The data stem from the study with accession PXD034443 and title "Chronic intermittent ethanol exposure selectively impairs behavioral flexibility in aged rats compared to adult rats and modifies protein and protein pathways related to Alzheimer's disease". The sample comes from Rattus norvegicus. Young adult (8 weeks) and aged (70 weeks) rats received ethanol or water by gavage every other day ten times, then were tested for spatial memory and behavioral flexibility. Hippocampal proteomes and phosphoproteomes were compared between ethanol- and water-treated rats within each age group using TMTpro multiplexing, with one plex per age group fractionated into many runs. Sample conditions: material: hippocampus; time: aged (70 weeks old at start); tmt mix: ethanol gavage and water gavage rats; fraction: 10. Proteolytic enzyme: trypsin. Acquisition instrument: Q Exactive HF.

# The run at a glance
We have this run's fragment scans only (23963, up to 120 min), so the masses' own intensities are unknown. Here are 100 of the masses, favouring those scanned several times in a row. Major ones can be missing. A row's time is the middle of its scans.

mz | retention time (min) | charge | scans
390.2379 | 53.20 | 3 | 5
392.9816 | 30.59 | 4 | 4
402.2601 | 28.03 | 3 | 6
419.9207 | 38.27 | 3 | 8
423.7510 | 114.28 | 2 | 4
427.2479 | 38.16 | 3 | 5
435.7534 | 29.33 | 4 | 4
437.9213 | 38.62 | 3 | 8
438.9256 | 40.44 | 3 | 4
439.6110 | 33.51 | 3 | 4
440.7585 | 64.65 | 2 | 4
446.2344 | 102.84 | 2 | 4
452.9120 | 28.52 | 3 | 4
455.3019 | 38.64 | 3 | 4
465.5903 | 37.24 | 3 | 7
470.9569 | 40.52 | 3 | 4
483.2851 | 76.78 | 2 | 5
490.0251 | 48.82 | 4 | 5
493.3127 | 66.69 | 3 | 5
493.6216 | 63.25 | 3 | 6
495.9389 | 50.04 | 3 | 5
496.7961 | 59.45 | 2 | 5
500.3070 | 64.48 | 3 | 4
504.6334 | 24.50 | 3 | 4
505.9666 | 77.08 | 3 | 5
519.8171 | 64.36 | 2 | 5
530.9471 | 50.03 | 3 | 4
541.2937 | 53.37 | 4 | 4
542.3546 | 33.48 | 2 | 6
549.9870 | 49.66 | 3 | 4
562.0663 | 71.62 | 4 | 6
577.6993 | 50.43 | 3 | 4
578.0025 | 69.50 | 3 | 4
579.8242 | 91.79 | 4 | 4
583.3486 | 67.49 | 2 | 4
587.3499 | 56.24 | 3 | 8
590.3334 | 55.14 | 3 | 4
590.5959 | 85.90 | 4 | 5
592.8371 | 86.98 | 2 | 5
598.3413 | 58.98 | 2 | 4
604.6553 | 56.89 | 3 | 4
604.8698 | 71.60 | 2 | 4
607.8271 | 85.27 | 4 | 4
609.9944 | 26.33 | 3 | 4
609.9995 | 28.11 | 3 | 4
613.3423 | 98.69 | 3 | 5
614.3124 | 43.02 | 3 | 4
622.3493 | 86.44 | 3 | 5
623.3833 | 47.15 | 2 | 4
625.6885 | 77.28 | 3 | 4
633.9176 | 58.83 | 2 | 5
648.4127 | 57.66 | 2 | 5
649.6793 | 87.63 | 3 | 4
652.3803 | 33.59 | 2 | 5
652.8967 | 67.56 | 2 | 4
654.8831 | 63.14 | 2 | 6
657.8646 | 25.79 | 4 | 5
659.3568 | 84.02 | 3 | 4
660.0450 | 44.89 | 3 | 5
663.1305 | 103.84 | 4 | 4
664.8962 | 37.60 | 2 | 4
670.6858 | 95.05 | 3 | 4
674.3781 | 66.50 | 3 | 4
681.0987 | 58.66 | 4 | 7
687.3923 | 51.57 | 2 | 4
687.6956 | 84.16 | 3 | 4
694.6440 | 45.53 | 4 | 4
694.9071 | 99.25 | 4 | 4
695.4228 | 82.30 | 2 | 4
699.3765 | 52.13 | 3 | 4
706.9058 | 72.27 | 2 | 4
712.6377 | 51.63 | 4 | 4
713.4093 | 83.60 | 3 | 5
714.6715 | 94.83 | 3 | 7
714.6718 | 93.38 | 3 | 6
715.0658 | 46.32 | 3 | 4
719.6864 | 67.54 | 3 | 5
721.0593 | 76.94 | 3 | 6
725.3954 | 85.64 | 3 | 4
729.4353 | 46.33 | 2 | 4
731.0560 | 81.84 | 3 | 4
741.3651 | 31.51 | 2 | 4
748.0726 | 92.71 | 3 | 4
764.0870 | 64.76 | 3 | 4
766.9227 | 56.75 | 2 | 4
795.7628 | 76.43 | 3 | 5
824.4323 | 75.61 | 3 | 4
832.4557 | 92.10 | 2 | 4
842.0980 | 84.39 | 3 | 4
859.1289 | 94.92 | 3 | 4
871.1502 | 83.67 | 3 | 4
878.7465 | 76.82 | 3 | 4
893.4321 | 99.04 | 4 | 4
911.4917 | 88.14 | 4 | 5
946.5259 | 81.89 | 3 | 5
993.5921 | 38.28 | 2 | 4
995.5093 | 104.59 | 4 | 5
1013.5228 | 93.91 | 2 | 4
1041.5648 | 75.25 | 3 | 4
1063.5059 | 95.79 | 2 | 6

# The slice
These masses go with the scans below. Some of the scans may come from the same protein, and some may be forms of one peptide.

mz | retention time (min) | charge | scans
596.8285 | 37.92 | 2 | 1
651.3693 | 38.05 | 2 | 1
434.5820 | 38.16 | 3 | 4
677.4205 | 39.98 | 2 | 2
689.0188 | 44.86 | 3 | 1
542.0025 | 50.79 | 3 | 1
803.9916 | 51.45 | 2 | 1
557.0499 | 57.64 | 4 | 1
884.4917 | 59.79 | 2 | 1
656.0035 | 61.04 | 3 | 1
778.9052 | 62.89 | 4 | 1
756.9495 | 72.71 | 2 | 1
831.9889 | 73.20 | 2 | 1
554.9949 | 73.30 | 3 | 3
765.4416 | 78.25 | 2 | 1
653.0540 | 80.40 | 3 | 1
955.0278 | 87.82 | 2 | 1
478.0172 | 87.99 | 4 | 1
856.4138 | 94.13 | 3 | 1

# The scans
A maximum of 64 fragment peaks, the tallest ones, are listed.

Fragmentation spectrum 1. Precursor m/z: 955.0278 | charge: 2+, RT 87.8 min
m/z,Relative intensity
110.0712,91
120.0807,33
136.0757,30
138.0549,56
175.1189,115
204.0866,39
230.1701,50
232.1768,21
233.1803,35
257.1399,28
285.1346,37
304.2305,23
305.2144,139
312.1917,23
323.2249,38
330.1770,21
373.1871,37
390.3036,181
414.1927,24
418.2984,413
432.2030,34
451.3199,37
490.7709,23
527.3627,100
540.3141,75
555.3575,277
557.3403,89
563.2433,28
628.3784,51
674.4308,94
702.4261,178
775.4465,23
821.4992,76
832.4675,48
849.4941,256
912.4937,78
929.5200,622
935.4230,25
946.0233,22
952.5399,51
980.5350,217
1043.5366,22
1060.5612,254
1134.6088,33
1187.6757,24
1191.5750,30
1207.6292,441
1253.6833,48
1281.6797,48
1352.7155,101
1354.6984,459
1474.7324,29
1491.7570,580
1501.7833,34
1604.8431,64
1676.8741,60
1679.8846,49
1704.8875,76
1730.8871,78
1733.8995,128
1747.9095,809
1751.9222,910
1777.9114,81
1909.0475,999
Candidate: [+304.2071]-LHFFMPGFAPLTAR
Probability correct: 0.99
Could also be: none close
Protein: Tubulin beta-3 chain (Tubb3, Q4QRB4)
Ions assigned: 110.07 H immonium | 120.08 F immonium | 175.12 y1 | 257.14 internal HF-28 | 285.13 internal HF | 305.21 tag ion | 312.19 internal PLT | 330.18 y3-17 | 373.19 internal PGFA | 390.30 a1 | 418.30 b1 | 432.20 internal HFF | 527.36 a2 | 540.31 y5-17 | 555.36 b2 | 557.34 y5 | 563.24 internal HFFM | 628.38 y6 | 674.43 a3 | 702.43 b3 | 775.45 y7 | 821.50 a4 | 832.47 y8 | 849.49 b4 | 912.49 y9-17 | 929.52 y9 | 946.02 prec-18^2 | 952.54 a5 | 980.54 b5 | 1043.54 y10-17 | 1060.56 y10 | 1134.61 b7 | 1207.63 y11 | 1253.68 a8 | 1281.68 b8 | 1352.72 b9 | 1354.70 y12 | 1474.73 y13-17 | 1491.76 y13 | 1909.05 prec

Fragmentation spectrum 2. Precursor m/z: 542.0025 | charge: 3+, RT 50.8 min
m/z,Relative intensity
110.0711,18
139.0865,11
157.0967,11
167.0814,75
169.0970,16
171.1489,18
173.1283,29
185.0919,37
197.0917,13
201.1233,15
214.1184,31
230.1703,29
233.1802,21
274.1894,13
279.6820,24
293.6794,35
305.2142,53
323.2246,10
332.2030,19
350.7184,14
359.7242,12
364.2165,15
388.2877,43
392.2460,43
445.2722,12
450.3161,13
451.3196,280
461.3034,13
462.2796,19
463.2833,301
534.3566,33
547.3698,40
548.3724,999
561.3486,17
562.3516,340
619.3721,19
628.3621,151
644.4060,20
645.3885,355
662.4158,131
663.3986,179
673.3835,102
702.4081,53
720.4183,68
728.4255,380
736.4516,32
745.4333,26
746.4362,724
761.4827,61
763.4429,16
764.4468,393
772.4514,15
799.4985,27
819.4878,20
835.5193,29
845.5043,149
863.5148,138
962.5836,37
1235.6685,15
Candidate: [+304.2071]-SAVTTVVNPK[+304.2071]
Probability correct: 0.99
Could also be: none close
Protein: Integrin beta-1 (Itgb1, P49134)
Ions assigned: 173.13 internal VT-28 | 201.12 internal VT | 214.12 internal VN | 305.21 tag ion | 392.25 b1 | 445.27 b2-18 | 451.32 y1 | 463.28 b2 | 534.36 a3 | 548.37 y2 | 562.35 b3 | 644.41 y3-18 | 645.39 b4-18 | 662.42 y3 | 663.40 b4 | 736.45 a5 | 746.44 b5-18 | 761.48 y4 | 764.45 b5 | 835.52 a6 | 845.50 b6-18 | 863.51 b6 | 962.58 b7

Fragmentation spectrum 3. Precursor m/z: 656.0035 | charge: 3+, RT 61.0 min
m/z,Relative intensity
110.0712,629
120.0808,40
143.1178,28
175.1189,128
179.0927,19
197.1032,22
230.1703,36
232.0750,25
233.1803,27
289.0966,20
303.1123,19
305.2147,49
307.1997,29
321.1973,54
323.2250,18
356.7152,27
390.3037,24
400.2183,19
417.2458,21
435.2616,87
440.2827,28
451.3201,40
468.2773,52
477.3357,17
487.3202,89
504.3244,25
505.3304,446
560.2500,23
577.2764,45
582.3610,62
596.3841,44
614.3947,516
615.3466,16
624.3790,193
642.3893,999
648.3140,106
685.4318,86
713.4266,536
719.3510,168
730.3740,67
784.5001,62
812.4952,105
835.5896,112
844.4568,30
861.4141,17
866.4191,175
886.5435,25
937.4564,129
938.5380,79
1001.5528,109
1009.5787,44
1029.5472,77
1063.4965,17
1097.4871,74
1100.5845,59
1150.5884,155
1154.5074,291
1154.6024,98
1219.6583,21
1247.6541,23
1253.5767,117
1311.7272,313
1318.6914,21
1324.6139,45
Candidate: [+304.2071]-LSHAVGC[+57.0215]AFAAC[+57.0215]LER
Probability correct: 0.99
Could also be: none close
Protein: Protein numb homolog (Numb, Q2LC84) (or a close relative)
Ions assigned: 110.07 H immonium | 120.08 F immonium | 175.12 y1 | 232.08 internal C[+57.0215]A | 289.10 internal GC[+57.0215]A | 303.11 internal AAC[+57.0215] | 305.21 tag ion | 390.30 a1 | 400.22 y3-17 | 417.25 y3 | 435.26 b6^2 | 477.34 a2 | 487.32 b2-18 | 505.33 b2 | 560.25 y4-17 | 577.28 y4 | 614.39 a3 | 624.38 b3-18 | 642.39 b3 | 648.31 y5 | 685.43 a4 | 713.43 b4 | 719.35 y6 | 784.50 a5 | 812.50 b5 | 866.42 y7 | 937.46 y8 | 1001.55 a7 | 1029.55 b7 | 1097.49 y9 | 1100.58 b8 | 1154.51 y10 | 1219.66 a9 | 1247.65 b9 | 1253.58 y11 | 1318.69 b10 | 1324.61 y12

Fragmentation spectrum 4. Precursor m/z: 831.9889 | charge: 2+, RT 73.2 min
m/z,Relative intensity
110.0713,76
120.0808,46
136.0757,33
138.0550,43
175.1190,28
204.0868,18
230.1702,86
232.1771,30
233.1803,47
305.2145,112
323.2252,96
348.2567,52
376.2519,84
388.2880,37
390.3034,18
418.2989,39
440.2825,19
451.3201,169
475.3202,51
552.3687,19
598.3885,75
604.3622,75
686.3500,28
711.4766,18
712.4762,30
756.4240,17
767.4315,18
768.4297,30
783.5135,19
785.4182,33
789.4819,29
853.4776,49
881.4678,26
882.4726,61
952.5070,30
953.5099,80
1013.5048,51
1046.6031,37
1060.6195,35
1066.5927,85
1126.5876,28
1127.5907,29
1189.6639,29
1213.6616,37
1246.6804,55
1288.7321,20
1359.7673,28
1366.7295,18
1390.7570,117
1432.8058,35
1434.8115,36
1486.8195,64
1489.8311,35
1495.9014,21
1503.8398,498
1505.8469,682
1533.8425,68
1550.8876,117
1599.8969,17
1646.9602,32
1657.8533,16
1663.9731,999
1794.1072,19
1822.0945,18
Candidate: [+304.2071]-AVEYNALFK[+304.2071]
Probability correct: 0.90
Could also be: none close
Protein: AP-1 complex subunit gamma (Ap1g1, A0A8I5Y697)
Ions assigned: 120.08 F immonium | 136.08 Y immonium | 305.21 tag ion | 348.26 a1 | 376.25 b1 | 451.32 y1 | 475.32 b2 | 598.39 y2 | 604.36 b3 | 711.48 y3 | 767.43 b4 | 853.48 a5 | 881.47 b5 | 952.51 b6

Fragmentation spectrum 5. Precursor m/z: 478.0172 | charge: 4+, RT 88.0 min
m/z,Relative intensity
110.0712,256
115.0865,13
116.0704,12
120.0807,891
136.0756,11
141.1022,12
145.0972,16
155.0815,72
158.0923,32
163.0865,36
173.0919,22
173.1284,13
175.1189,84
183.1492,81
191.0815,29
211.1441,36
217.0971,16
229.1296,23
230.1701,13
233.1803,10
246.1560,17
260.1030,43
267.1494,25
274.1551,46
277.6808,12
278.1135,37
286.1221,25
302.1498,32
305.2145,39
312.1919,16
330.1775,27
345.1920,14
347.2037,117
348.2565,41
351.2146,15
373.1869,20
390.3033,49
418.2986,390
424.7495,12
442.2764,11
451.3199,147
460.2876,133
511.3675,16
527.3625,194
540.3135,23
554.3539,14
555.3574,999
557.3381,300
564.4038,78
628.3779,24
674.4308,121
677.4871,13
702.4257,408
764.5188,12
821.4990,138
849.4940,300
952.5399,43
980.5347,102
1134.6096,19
The same neutral mass as scan 1, at another charge and at about the same time. The peaks in common include that scan's b2, b3, b4, b5, b7, y1, y5 and y6.
Candidate: [+304.2071]-LHFFMPGFAPLTAR
Probability correct: 0.99
Could also be: none close
Protein: Tubulin beta-3 chain (Tubb3, Q4QRB4)
Ions assigned: 110.07 H immonium | 120.08 F immonium | 145.10 internal TA-28 | 155.08 internal PG | 158.09 y1-17 | 173.09 internal TA | 175.12 y1 | 183.15 internal PL-28 | 211.14 internal PL | 229.13 y2-17 | 246.16 y2 | 286.12 internal MPG | 302.15 internal PGF | 305.21 tag ion | 312.19 internal PLT | 330.18 y3-17 | 347.20 y3 | 373.19 internal PGFA | 390.30 a1 | 418.30 b1 | 442.28 y4-18 | 460.29 y4 | 527.36 a2 | 540.31 y5-17 | 555.36 b2 | 557.34 y5 | 628.38 y6 | 674.43 a3 | 702.43 b3 | 821.50 a4 | 849.49 b4 | 952.54 a5 | 980.53 b5 | 1134.61 b7

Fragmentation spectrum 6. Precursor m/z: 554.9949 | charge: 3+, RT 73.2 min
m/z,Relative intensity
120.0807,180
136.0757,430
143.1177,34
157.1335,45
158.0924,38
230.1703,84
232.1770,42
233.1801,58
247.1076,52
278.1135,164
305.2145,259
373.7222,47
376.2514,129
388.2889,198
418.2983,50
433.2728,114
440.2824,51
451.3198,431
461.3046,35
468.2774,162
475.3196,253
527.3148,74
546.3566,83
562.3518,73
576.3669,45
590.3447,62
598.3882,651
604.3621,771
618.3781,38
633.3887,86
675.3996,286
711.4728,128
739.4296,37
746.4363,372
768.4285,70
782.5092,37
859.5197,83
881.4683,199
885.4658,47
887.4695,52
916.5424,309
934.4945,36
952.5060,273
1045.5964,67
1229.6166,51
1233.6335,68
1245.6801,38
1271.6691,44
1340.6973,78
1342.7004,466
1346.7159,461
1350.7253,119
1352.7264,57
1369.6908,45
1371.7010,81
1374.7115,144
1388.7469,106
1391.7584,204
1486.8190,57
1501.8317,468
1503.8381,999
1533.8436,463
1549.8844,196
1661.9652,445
The same neutral mass as scan 4, in a different charge state and at about the same time. Shared peaks include scan 4's b1, b2, b3, b5, b6, y1, y2 and y3.
Candidate: [+304.2071]-AVEYNALFK[+304.2071]
Probability correct: 0.99
Could also be: none close
Protein: AP-1 complex subunit gamma (Ap1g1, A0A8I5Y697)
Ions assigned: 120.08 F immonium | 136.08 Y immonium | 305.21 tag ion | 376.25 b1 | 451.32 y1 | 475.32 b2 | 576.37 a3 | 598.39 y2 | 604.36 b3 | 711.47 y3 | 782.51 y4 | 881.47 b5 | 934.49 b6-18 | 952.51 b6

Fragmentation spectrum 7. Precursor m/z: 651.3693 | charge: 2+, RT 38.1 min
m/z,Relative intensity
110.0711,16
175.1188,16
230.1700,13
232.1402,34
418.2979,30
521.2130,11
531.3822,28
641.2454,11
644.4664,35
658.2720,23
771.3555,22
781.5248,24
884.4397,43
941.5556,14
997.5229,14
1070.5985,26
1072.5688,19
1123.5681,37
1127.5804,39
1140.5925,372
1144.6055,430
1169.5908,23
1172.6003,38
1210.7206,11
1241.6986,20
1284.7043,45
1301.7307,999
Candidate: [+304.2071]-LLLHC[+57.0215]EGR
Probability correct: 0.90
Could also be: none close
Protein: Cell adhesion molecule 3 (Cadm3, Q1WIM3)
Ions assigned: 110.07 H immonium | 175.12 y1 | 232.14 y2 | 418.30 b1 | 521.21 y4 | 531.38 b2 | 641.25 y5-17 | 644.47 b3 | 658.27 y5 | 771.36 y6 | 781.52 b4 | 884.44 y7 | 941.56 b5 | 1070.60 b6 | 1301.73 prec

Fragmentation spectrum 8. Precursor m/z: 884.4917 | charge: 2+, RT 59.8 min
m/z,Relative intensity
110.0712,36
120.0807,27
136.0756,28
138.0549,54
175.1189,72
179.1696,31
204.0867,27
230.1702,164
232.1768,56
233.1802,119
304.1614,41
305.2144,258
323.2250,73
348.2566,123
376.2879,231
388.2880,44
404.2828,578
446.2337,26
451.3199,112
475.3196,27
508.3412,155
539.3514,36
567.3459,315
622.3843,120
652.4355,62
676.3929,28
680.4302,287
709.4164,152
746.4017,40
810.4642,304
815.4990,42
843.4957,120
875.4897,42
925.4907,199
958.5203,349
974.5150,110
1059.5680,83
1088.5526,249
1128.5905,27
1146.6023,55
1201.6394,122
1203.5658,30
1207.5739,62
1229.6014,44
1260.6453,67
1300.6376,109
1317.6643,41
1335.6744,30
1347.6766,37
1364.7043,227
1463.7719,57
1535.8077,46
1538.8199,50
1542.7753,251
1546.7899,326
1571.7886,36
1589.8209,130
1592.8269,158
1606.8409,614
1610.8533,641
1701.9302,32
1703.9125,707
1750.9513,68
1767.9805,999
Candidate: [+304.2071]-VYLYDTSNGK[+304.2071]
Probability correct: 0.99
Could also be: none close
Protein: Tudor and KH domain-containing protein (Tdrkh, A6K2Q7)
Ions assigned: 136.08 Y immonium | 305.21 tag ion | 376.29 a1 | 404.28 b1 | 451.32 y1 | 508.34 y2 | 539.35 a2 | 567.35 b2 | 622.38 y3 | 652.44 a3 | 680.43 b3 | 709.42 y4 | 810.46 y5 | 815.50 a4 | 843.50 b4 | 875.49 prec-18^2 | 925.49 y6 | 958.52 b5 | 1059.57 b6 | 1088.55 y7 | 1128.59 b7-18 | 1146.60 b7 | 1201.64 y8 | 1260.65 b8 | 1300.64 b9-17 | 1317.66 b9 | 1347.68 y9-17 | 1364.70 y9 | 1767.98 prec

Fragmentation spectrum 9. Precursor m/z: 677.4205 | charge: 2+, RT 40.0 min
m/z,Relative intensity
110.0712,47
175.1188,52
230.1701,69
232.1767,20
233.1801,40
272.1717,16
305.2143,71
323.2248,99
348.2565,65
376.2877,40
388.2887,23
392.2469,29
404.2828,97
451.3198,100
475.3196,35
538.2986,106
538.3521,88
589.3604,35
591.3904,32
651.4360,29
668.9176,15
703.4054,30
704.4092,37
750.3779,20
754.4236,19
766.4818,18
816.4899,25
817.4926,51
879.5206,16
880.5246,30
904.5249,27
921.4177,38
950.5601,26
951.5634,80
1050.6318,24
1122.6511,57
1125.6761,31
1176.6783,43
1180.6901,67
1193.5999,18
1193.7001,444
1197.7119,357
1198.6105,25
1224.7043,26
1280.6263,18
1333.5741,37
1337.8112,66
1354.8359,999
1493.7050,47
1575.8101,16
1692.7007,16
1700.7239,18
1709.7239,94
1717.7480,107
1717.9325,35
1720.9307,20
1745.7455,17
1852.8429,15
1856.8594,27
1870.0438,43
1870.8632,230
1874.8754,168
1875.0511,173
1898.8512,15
Candidate: [+304.2071]-VANNISK[+304.2071]
Probability correct: 0.90
Could also be: none close
Protein: WD repeat-containing protein 19 (Wdr19, F1LV01)
Ions assigned: 305.21 tag ion | 376.29 a1 | 404.28 b1 | 451.32 y1 | 475.32 b2 | 538.35 y2 | 589.36 b3 | 651.44 y3 | 703.41 b4 | 816.49 b5 | 879.52 y5 | 950.56 y6

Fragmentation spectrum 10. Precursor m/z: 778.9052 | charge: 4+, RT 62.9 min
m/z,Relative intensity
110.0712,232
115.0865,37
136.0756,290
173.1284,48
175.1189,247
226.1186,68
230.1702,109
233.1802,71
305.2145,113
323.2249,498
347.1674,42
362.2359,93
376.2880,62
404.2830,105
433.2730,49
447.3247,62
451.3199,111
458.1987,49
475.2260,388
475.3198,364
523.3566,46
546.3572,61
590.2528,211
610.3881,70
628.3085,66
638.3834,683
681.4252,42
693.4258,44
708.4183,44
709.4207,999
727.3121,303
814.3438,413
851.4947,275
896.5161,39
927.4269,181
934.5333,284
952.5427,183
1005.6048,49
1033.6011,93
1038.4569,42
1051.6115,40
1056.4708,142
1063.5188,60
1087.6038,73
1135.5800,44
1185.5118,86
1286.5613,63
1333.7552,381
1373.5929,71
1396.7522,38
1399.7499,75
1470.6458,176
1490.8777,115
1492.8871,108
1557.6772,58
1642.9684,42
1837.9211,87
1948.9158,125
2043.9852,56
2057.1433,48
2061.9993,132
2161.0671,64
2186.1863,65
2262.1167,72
Candidate: unassigned

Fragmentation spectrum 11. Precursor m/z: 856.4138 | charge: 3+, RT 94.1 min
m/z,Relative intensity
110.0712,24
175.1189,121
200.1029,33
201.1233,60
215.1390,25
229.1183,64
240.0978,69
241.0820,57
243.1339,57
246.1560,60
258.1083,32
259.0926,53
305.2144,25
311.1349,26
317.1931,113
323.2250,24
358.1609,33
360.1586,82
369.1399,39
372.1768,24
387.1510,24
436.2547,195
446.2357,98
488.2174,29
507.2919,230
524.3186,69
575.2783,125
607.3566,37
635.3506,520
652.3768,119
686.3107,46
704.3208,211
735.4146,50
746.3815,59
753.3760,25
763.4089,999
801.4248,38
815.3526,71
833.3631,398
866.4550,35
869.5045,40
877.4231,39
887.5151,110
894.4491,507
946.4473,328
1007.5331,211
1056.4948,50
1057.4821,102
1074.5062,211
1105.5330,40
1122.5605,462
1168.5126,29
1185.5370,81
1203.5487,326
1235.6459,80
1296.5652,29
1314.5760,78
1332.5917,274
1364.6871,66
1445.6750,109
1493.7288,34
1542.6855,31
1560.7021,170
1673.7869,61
Candidate: [+304.2071]-MAQQMLDLEEQLEEEEAAR
Probability correct: 0.99
Could also be: none close
Protein: Myosin heavy chain 11 (Myh11, A0A8I5ZNN9)
Ions assigned: 175.12 y1 | 200.10 internal AQ | 201.12 internal LD-28 | 215.14 internal LE-28 | 229.12 internal LD | 240.10 internal EQ-18 | 241.08 internal EE-18 | 243.13 internal LE | 246.16 y2 | 258.11 internal EQ | 259.09 internal EE | 305.21 tag ion | 317.19 y3 | 358.16 internal DLE | 360.16 internal MLD | 369.14 internal EEQ-18 | 372.18 internal LEE | 387.15 internal EEQ | 436.25 b1 | 446.24 y4 | 488.22 internal QMLD | 507.29 b2 | 575.28 y5 | 607.36 a3 | 635.35 b3 | 686.31 y6-18 | 704.32 y6 | 735.41 a4 | 746.38 b4-17 | 763.41 b4 | 815.35 y7-18 | 833.36 y7 | 866.46 a5 | 877.42 b5-17 | 894.45 b5 | 946.45 y8 | 1007.53 b6 | 1056.49 y9-18 | 1057.48 y9-17 | 1074.51 y9 | 1105.53 b7-17 | 1122.56 b7 | 1185.54 y10-18 | 1203.55 y10 | 1235.65 b8 | 1314.58 y11-18 | 1332.59 y11 | 1364.69 b9 | 1445.68 y12 | 1493.73 b10 | 1542.69 y13-18 | 1560.70 y13 | 1673.79 y14

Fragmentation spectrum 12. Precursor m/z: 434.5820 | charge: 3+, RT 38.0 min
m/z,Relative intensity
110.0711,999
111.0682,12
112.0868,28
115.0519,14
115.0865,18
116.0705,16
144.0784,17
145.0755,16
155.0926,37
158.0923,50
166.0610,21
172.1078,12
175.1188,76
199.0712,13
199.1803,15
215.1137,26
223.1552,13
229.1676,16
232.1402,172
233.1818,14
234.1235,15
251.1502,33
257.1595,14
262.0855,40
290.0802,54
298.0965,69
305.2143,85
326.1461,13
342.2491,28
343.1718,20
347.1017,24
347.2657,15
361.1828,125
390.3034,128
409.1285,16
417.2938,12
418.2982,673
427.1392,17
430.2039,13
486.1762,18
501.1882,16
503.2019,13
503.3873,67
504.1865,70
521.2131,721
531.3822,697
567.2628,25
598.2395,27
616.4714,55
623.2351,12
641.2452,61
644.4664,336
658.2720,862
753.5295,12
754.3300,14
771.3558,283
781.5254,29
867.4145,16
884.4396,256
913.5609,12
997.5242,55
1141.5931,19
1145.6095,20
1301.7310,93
Same neutral mass as scan 7, at another charge and at about the same time. Shared peaks include scan 7's b3, b4, y1, y2, y4, y5, y6 and y7.
Candidate: [+304.2071]-LLLHC[+57.0215]EGR
Probability correct: 0.99
Could also be: none close
Protein: Cell adhesion molecule 3 (Cadm3, Q1WIM3)
Ions assigned: 110.07 H immonium | 112.09 R-17 immonium | 158.09 y1-17 | 175.12 y1 | 215.11 y2-17 | 223.16 internal LH-28 | 232.14 y2 | 251.15 internal LH | 262.09 internal C[+57.0215]E-28 | 290.08 internal C[+57.0215]E | 298.10 internal HC[+57.0215] | 305.21 tag ion | 343.17 y3-18 | 347.10 internal C[+57.0215]EG | 361.18 y3 | 390.30 a1 | 409.13 internal HC[+57.0215]E-18 | 418.30 b1 | 427.14 internal HC[+57.0215]E | 503.20 y4-18 | 503.39 a2 | 504.19 y4-17 | 521.21 y4 | 531.38 b2 | 616.47 a3 | 641.25 y5-17 | 644.47 b3 | 658.27 y5 | 753.53 a4 | 754.33 y6-17 | 771.36 y6 | 781.53 b4 | 867.41 y7-17 | 884.44 y7 | 1301.73 prec

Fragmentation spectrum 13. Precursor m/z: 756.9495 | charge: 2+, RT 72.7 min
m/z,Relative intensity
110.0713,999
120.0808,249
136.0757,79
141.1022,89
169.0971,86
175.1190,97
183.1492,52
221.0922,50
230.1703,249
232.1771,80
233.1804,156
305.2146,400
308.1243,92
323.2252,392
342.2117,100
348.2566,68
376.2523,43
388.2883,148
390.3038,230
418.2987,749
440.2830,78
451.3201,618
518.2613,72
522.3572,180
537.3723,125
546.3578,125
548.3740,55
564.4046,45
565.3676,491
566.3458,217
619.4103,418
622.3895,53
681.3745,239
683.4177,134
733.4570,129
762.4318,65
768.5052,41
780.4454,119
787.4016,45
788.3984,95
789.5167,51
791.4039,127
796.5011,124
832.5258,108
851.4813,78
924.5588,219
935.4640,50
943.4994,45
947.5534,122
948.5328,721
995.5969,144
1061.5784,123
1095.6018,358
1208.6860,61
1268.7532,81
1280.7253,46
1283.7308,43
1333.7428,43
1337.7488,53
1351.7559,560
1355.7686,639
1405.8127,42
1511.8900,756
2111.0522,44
Candidate: [+304.2071]-LFPAVDDK[+304.2071]
Probability correct: 0.99
Could also be: none close
Protein: WD repeat-containing protein 19 (Wdr19, F1LV01)
Ions assigned: 120.08 F immonium | 305.21 tag ion | 390.30 a1 | 418.30 b1 | 451.32 y1 | 537.37 a2 | 565.37 b2 | 566.35 y2 | 681.37 y3 | 733.46 b4 | 762.43 y4-18 | 780.45 y4 | 832.53 b5 | 851.48 y5 | 947.55 b6 | 948.53 y6 | 1095.60 y7

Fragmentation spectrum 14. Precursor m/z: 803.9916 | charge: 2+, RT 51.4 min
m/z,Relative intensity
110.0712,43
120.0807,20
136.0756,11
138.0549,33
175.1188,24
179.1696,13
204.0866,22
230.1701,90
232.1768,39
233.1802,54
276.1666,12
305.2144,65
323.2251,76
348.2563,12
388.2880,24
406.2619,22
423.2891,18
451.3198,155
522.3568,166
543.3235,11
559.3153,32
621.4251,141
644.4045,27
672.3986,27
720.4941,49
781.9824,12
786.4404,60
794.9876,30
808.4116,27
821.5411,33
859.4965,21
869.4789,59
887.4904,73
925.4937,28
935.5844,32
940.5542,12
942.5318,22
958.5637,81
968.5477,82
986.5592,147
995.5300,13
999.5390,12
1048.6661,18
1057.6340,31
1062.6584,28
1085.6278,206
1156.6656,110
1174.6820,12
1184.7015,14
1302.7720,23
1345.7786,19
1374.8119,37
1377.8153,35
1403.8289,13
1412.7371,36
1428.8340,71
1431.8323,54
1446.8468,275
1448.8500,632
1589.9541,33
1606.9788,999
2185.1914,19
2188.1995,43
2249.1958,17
Candidate: [+304.2071]-TH[+15.9949]INTVVAK[+304.2071]
Probability correct: 0.90
Could also be: none close
Protein: Reticulon-1 (Rtn1, Q64548)
Ions assigned: 110.07 H immonium | 305.21 tag ion | 406.26 b1 | 451.32 y1 | 522.36 y2 | 559.32 b2 | 621.43 y3 | 644.40 a3 | 672.40 b3 | 720.49 y4 | 786.44 b4 | 794.99 prec-18^2 | 821.54 y5 | 859.50 a5 | 869.48 b5-18 | 887.49 b5 | 935.58 y6 | 958.56 a6 | 968.55 b6-18 | 986.56 b6 | 1048.67 y7 | 1057.63 a7 | 1085.63 b7 | 1156.67 b8 | 1184.70 y8-17 | 1606.98 prec

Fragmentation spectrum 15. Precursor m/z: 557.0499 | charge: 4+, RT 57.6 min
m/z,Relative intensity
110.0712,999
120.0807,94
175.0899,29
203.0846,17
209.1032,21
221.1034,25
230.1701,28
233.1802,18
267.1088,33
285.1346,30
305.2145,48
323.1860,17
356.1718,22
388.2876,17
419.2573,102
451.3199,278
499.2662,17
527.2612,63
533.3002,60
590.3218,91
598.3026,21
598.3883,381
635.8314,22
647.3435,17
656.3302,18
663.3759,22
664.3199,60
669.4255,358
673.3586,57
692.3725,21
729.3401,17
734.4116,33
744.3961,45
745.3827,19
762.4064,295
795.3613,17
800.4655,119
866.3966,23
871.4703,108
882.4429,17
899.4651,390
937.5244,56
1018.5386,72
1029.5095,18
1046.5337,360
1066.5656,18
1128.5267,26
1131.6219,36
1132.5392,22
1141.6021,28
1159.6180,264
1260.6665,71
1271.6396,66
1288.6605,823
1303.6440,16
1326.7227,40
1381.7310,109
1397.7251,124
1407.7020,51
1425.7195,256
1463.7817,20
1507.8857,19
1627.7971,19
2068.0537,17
Candidate: [+304.2071]-NNGTAHFLEHMAFK[+304.2071]
Probability correct: 0.99
Could also be: none close
Protein: Mitochondrial-processing peptidase subunit beta (Pmpcb, Q03346)
Ions assigned: 110.07 H immonium | 120.08 F immonium | 175.09 internal MA-28 | 203.08 internal MA | 209.10 internal AH | 267.11 internal EH | 285.13 internal HF | 305.21 tag ion | 356.17 internal AHF | 419.26 b1 | 451.32 y1 | 527.26 internal HFLE | 533.30 b2 | 590.32 b3 | 598.39 y2 | 635.83 b9-18^2 | 669.43 y3 | 673.36 b4-18 | 734.41 a5 | 744.40 b5-18 | 745.38 b5-17 | 762.41 b5 | 800.47 y4 | 871.47 a6 | 882.44 b6-17 | 899.47 b6 | 937.52 y5 | 1018.54 a7 | 1029.51 b7-17 | 1046.53 b7 | 1066.57 y6 | 1131.62 a8 | 1141.60 b8-18 | 1159.62 b8 | 1260.67 a9 | 1271.64 b9-17 | 1288.66 b9 | 1326.72 y8 | 1397.73 a10 | 1407.70 b10-18 | 1425.72 b10 | 1463.78 y9 | 1627.80 b12

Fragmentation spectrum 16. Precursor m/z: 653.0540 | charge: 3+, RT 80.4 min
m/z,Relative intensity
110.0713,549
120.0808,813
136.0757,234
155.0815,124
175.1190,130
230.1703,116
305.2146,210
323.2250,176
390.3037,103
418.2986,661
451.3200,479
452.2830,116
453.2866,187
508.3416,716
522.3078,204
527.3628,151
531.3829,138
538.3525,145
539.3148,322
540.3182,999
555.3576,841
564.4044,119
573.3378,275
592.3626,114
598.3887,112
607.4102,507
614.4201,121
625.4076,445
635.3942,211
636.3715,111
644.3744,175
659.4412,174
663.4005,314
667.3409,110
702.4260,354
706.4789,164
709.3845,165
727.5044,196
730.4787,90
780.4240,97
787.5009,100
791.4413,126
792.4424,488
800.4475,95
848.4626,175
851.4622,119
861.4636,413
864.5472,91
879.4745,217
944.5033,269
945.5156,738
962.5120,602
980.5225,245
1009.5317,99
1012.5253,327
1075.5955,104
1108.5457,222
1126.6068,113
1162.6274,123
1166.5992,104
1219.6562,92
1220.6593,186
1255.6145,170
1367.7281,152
Candidate: [+304.2071]-ISSAESTISAVVGK[+304.2071]
Probability correct: 0.99
Could also be: none close
Protein: WD repeat-containing protein 19 (Wdr19, F1LV01)
Ions assigned: 305.21 tag ion | 390.30 a1 | 418.30 b1 | 451.32 y1 | 508.34 y2 | 592.36 b3 | 607.41 y3 | 663.40 b4 | 706.48 y4 | 792.44 b5 | 861.46 b6-18 | 864.55 y6 | 879.47 b6 | 962.51 b7-18 | 980.52 b7 | 1075.60 b8-18 | 1162.63 b9-18

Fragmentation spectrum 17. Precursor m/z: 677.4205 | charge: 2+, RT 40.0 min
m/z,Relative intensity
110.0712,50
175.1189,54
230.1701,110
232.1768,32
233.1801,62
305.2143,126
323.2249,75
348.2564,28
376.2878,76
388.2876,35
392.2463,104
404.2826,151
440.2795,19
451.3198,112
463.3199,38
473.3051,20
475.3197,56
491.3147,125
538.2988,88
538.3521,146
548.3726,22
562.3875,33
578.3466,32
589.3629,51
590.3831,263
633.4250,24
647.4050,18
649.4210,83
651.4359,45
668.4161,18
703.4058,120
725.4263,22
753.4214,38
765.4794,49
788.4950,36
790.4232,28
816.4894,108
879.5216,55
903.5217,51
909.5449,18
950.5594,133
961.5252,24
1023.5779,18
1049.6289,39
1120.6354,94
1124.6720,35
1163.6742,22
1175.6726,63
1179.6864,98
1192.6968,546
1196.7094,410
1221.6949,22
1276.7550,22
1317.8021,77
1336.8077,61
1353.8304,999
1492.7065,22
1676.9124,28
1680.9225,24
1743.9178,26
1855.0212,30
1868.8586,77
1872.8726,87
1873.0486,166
Same precursor as scan 9 and at about the same time. Shared peaks include scan 9's b3, b4, b5, y1, y2, y3, y5 and y6.
Candidate: [+304.2071]-VANNISK[+304.2071]
Probability correct: 0.99
Could also be: none close
Protein: WD repeat-containing protein 19 (Wdr19, F1LV01)
Ions assigned: 305.21 tag ion | 376.29 a1 | 404.28 b1 | 451.32 y1 | 475.32 b2 | 538.35 y2 | 589.36 b3 | 633.43 y3-18 | 651.44 y3 | 668.42 prec-18^2 | 703.41 b4 | 765.48 y4 | 788.50 a5 | 816.49 b5 | 879.52 y5 | 903.52 b6 | 950.56 y6 | 1353.83 prec

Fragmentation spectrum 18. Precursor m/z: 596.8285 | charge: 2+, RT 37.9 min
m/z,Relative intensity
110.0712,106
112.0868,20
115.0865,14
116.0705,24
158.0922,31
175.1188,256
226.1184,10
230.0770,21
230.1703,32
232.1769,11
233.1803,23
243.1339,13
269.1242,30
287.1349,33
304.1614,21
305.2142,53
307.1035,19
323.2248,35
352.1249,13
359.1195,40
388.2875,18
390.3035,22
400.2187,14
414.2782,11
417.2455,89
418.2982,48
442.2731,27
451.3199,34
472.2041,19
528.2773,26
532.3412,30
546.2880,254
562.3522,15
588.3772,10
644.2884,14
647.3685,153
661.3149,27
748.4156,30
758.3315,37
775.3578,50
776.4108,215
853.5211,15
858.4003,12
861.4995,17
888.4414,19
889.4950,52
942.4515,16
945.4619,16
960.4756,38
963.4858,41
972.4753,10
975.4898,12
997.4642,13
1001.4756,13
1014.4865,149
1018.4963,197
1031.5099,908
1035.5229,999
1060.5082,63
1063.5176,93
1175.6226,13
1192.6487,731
Candidate: [+304.2071]-INDEIER
Probability correct: 0.99
Could also be: none close
Protein: a variant or close relative of Guanine nucleotide-binding protein subunit alpha (Gna14, A0ABK0LDT5)
Ions assigned: 112.09 R-17 immonium | 158.09 y1-17 | 175.12 y1 | 287.13 y2-17 | 304.16 y2 | 305.21 tag ion | 359.12 internal NDE | 390.30 a1 | 400.22 y3-17 | 417.25 y3 | 418.30 b1 | 472.20 internal NDEI | 528.28 y4-18 | 532.34 b2 | 546.29 y4 | 644.29 y5-17 | 647.37 b3 | 661.31 y5 | 748.42 a4 | 758.33 y6-17 | 775.36 y6 | 776.41 b4 | 861.50 a5 | 889.50 b5 | 1192.65 prec

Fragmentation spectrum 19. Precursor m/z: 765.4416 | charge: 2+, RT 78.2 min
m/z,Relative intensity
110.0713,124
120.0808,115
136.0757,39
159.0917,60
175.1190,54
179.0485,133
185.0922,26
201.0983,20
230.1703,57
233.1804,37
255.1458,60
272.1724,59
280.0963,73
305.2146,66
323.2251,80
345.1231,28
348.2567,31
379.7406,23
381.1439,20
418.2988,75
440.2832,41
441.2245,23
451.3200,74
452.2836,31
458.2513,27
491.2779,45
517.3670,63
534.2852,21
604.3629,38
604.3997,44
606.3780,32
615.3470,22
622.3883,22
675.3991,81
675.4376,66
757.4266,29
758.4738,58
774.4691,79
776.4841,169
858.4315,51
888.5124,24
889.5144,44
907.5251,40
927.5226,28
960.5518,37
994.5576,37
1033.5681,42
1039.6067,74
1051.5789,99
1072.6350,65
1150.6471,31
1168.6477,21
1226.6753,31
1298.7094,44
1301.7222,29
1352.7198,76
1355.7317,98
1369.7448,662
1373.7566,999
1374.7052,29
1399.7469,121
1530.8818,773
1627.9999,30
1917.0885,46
Candidate: [+304.2071]-GEIAVNALWPR
Probability correct: 0.90
Could also be: none close
Protein: Hydroxysteroid dehydrogenase-like protein 2 (Hsdl2, Q4V8F9)
Ions assigned: 159.09 W immonium | 175.12 y1 | 255.15 y2-17 | 272.17 y2 | 305.21 tag ion | 441.22 y3-17 | 458.25 y3 | 491.28 b2 | 604.36 b3 | 675.40 b4 | 774.47 b5 | 888.51 b6 | 1039.61 y9 | 1072.64 b8 | 1150.65 y10-18 | 1168.65 y10

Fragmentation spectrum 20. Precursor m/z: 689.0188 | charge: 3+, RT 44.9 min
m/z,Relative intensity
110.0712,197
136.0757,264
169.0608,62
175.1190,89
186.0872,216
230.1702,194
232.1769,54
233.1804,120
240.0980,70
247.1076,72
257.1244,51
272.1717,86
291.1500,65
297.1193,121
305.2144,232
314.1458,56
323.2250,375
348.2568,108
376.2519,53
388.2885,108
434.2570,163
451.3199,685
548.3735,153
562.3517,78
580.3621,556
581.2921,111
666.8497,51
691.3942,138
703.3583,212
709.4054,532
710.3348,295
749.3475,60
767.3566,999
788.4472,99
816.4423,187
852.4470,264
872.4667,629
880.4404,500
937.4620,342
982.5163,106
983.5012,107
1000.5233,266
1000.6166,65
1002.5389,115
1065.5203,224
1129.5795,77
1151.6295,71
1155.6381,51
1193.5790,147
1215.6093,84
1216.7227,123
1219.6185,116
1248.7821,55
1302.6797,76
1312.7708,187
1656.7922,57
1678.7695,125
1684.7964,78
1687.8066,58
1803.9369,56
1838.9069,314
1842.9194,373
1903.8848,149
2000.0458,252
Candidate: [+304.2071]-EM[+15.9949]EGLGQQYEEK[+304.2071]
Probability correct: 0.99
Could also be: none close
Protein: Myosin heavy chain 11 (Myh11, A0A8I5ZNN9)
Ions assigned: 136.08 Y immonium | 186.09 internal GQ | 257.12 internal QQ | 305.21 tag ion | 314.15 internal GQQ | 434.26 b1 | 451.32 y1 | 562.35 y2-18 | 580.36 y2 | 581.29 b2 | 691.39 y3-18 | 703.36 b4-64 | 709.41 y3 | 710.33 b3 | 749.35 b4-18 | 767.36 b4 | 816.44 b5-64 | 852.45 a5 | 872.47 y4 | 880.44 b5 | 937.46 b6 | 982.52 y5-18 | 983.50 y5-17 | 1000.52 y5 | 1065.52 b7 | 1129.58 b8-64 | 1193.58 b8

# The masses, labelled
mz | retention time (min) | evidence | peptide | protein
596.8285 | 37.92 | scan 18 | [+304.2071]-INDEIER | a variant or close relative of Gna14
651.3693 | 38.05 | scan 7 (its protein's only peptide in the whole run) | [+304.2071]-LLLHC[+57.0215]EGR | Cadm3 (rests on one peptide)
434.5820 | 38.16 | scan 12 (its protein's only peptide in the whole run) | [+304.2071]-LLLHC[+57.0215]EGR | Cadm3 (rests on one peptide)
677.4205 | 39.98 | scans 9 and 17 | [+304.2071]-VANNISK[+304.2071] | Wdr19
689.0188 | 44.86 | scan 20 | [+304.2071]-EM[+15.9949]EGLGQQYEEK[+304.2071] | Myh11
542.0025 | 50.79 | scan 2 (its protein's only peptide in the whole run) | [+304.2071]-SAVTTVVNPK[+304.2071] | Itgb1 (rests on one peptide)
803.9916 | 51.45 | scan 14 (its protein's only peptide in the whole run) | [+304.2071]-TH[+15.9949]INTVVAK[+304.2071] | Rtn1 (rests on one peptide)
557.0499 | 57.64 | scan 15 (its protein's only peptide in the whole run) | [+304.2071]-NNGTAHFLEHMAFK[+304.2071] | Pmpcb (rests on one peptide)
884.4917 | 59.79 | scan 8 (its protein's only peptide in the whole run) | [+304.2071]-VYLYDTSNGK[+304.2071] | Tdrkh (rests on one peptide)
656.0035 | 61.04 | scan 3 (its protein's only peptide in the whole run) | [+304.2071]-LSHAVGC[+57.0215]AFAAC[+57.0215]LER | Numb (or a close relative) (rests on one peptide)
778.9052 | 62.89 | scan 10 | unknown | -
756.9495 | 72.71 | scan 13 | [+304.2071]-LFPAVDDK[+304.2071] | Wdr19
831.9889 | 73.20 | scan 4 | [+304.2071]-AVEYNALFK[+304.2071] | Ap1g1
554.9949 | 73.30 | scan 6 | [+304.2071]-AVEYNALFK[+304.2071] | Ap1g1
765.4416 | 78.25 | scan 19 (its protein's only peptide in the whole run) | [+304.2071]-GEIAVNALWPR | Hsdl2 (rests on one peptide)
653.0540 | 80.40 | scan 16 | [+304.2071]-ISSAESTISAVVGK[+304.2071] | Wdr19
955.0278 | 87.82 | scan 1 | [+304.2071]-LHFFMPGFAPLTAR | Tubb3
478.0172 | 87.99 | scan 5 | [+304.2071]-LHFFMPGFAPLTAR | Tubb3
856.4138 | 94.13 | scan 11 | [+304.2071]-MAQQMLDLEEQLEEEEAAR | Myh11

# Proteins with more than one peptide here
- Scans 9, 13, 16 and 17: 3 peptides of WD repeat-containing protein 19 (Wdr19, F1LV01). These scans cover residues 195-208, 468-475 and 1179-1185 of its 1341 residues.
- Scans 11 and 20: 2 peptides of Myosin heavy chain 11 (Myh11, A0A8I5ZNN9). These scans cover residues 955-973 and 1407-1418 of its 1980 residues.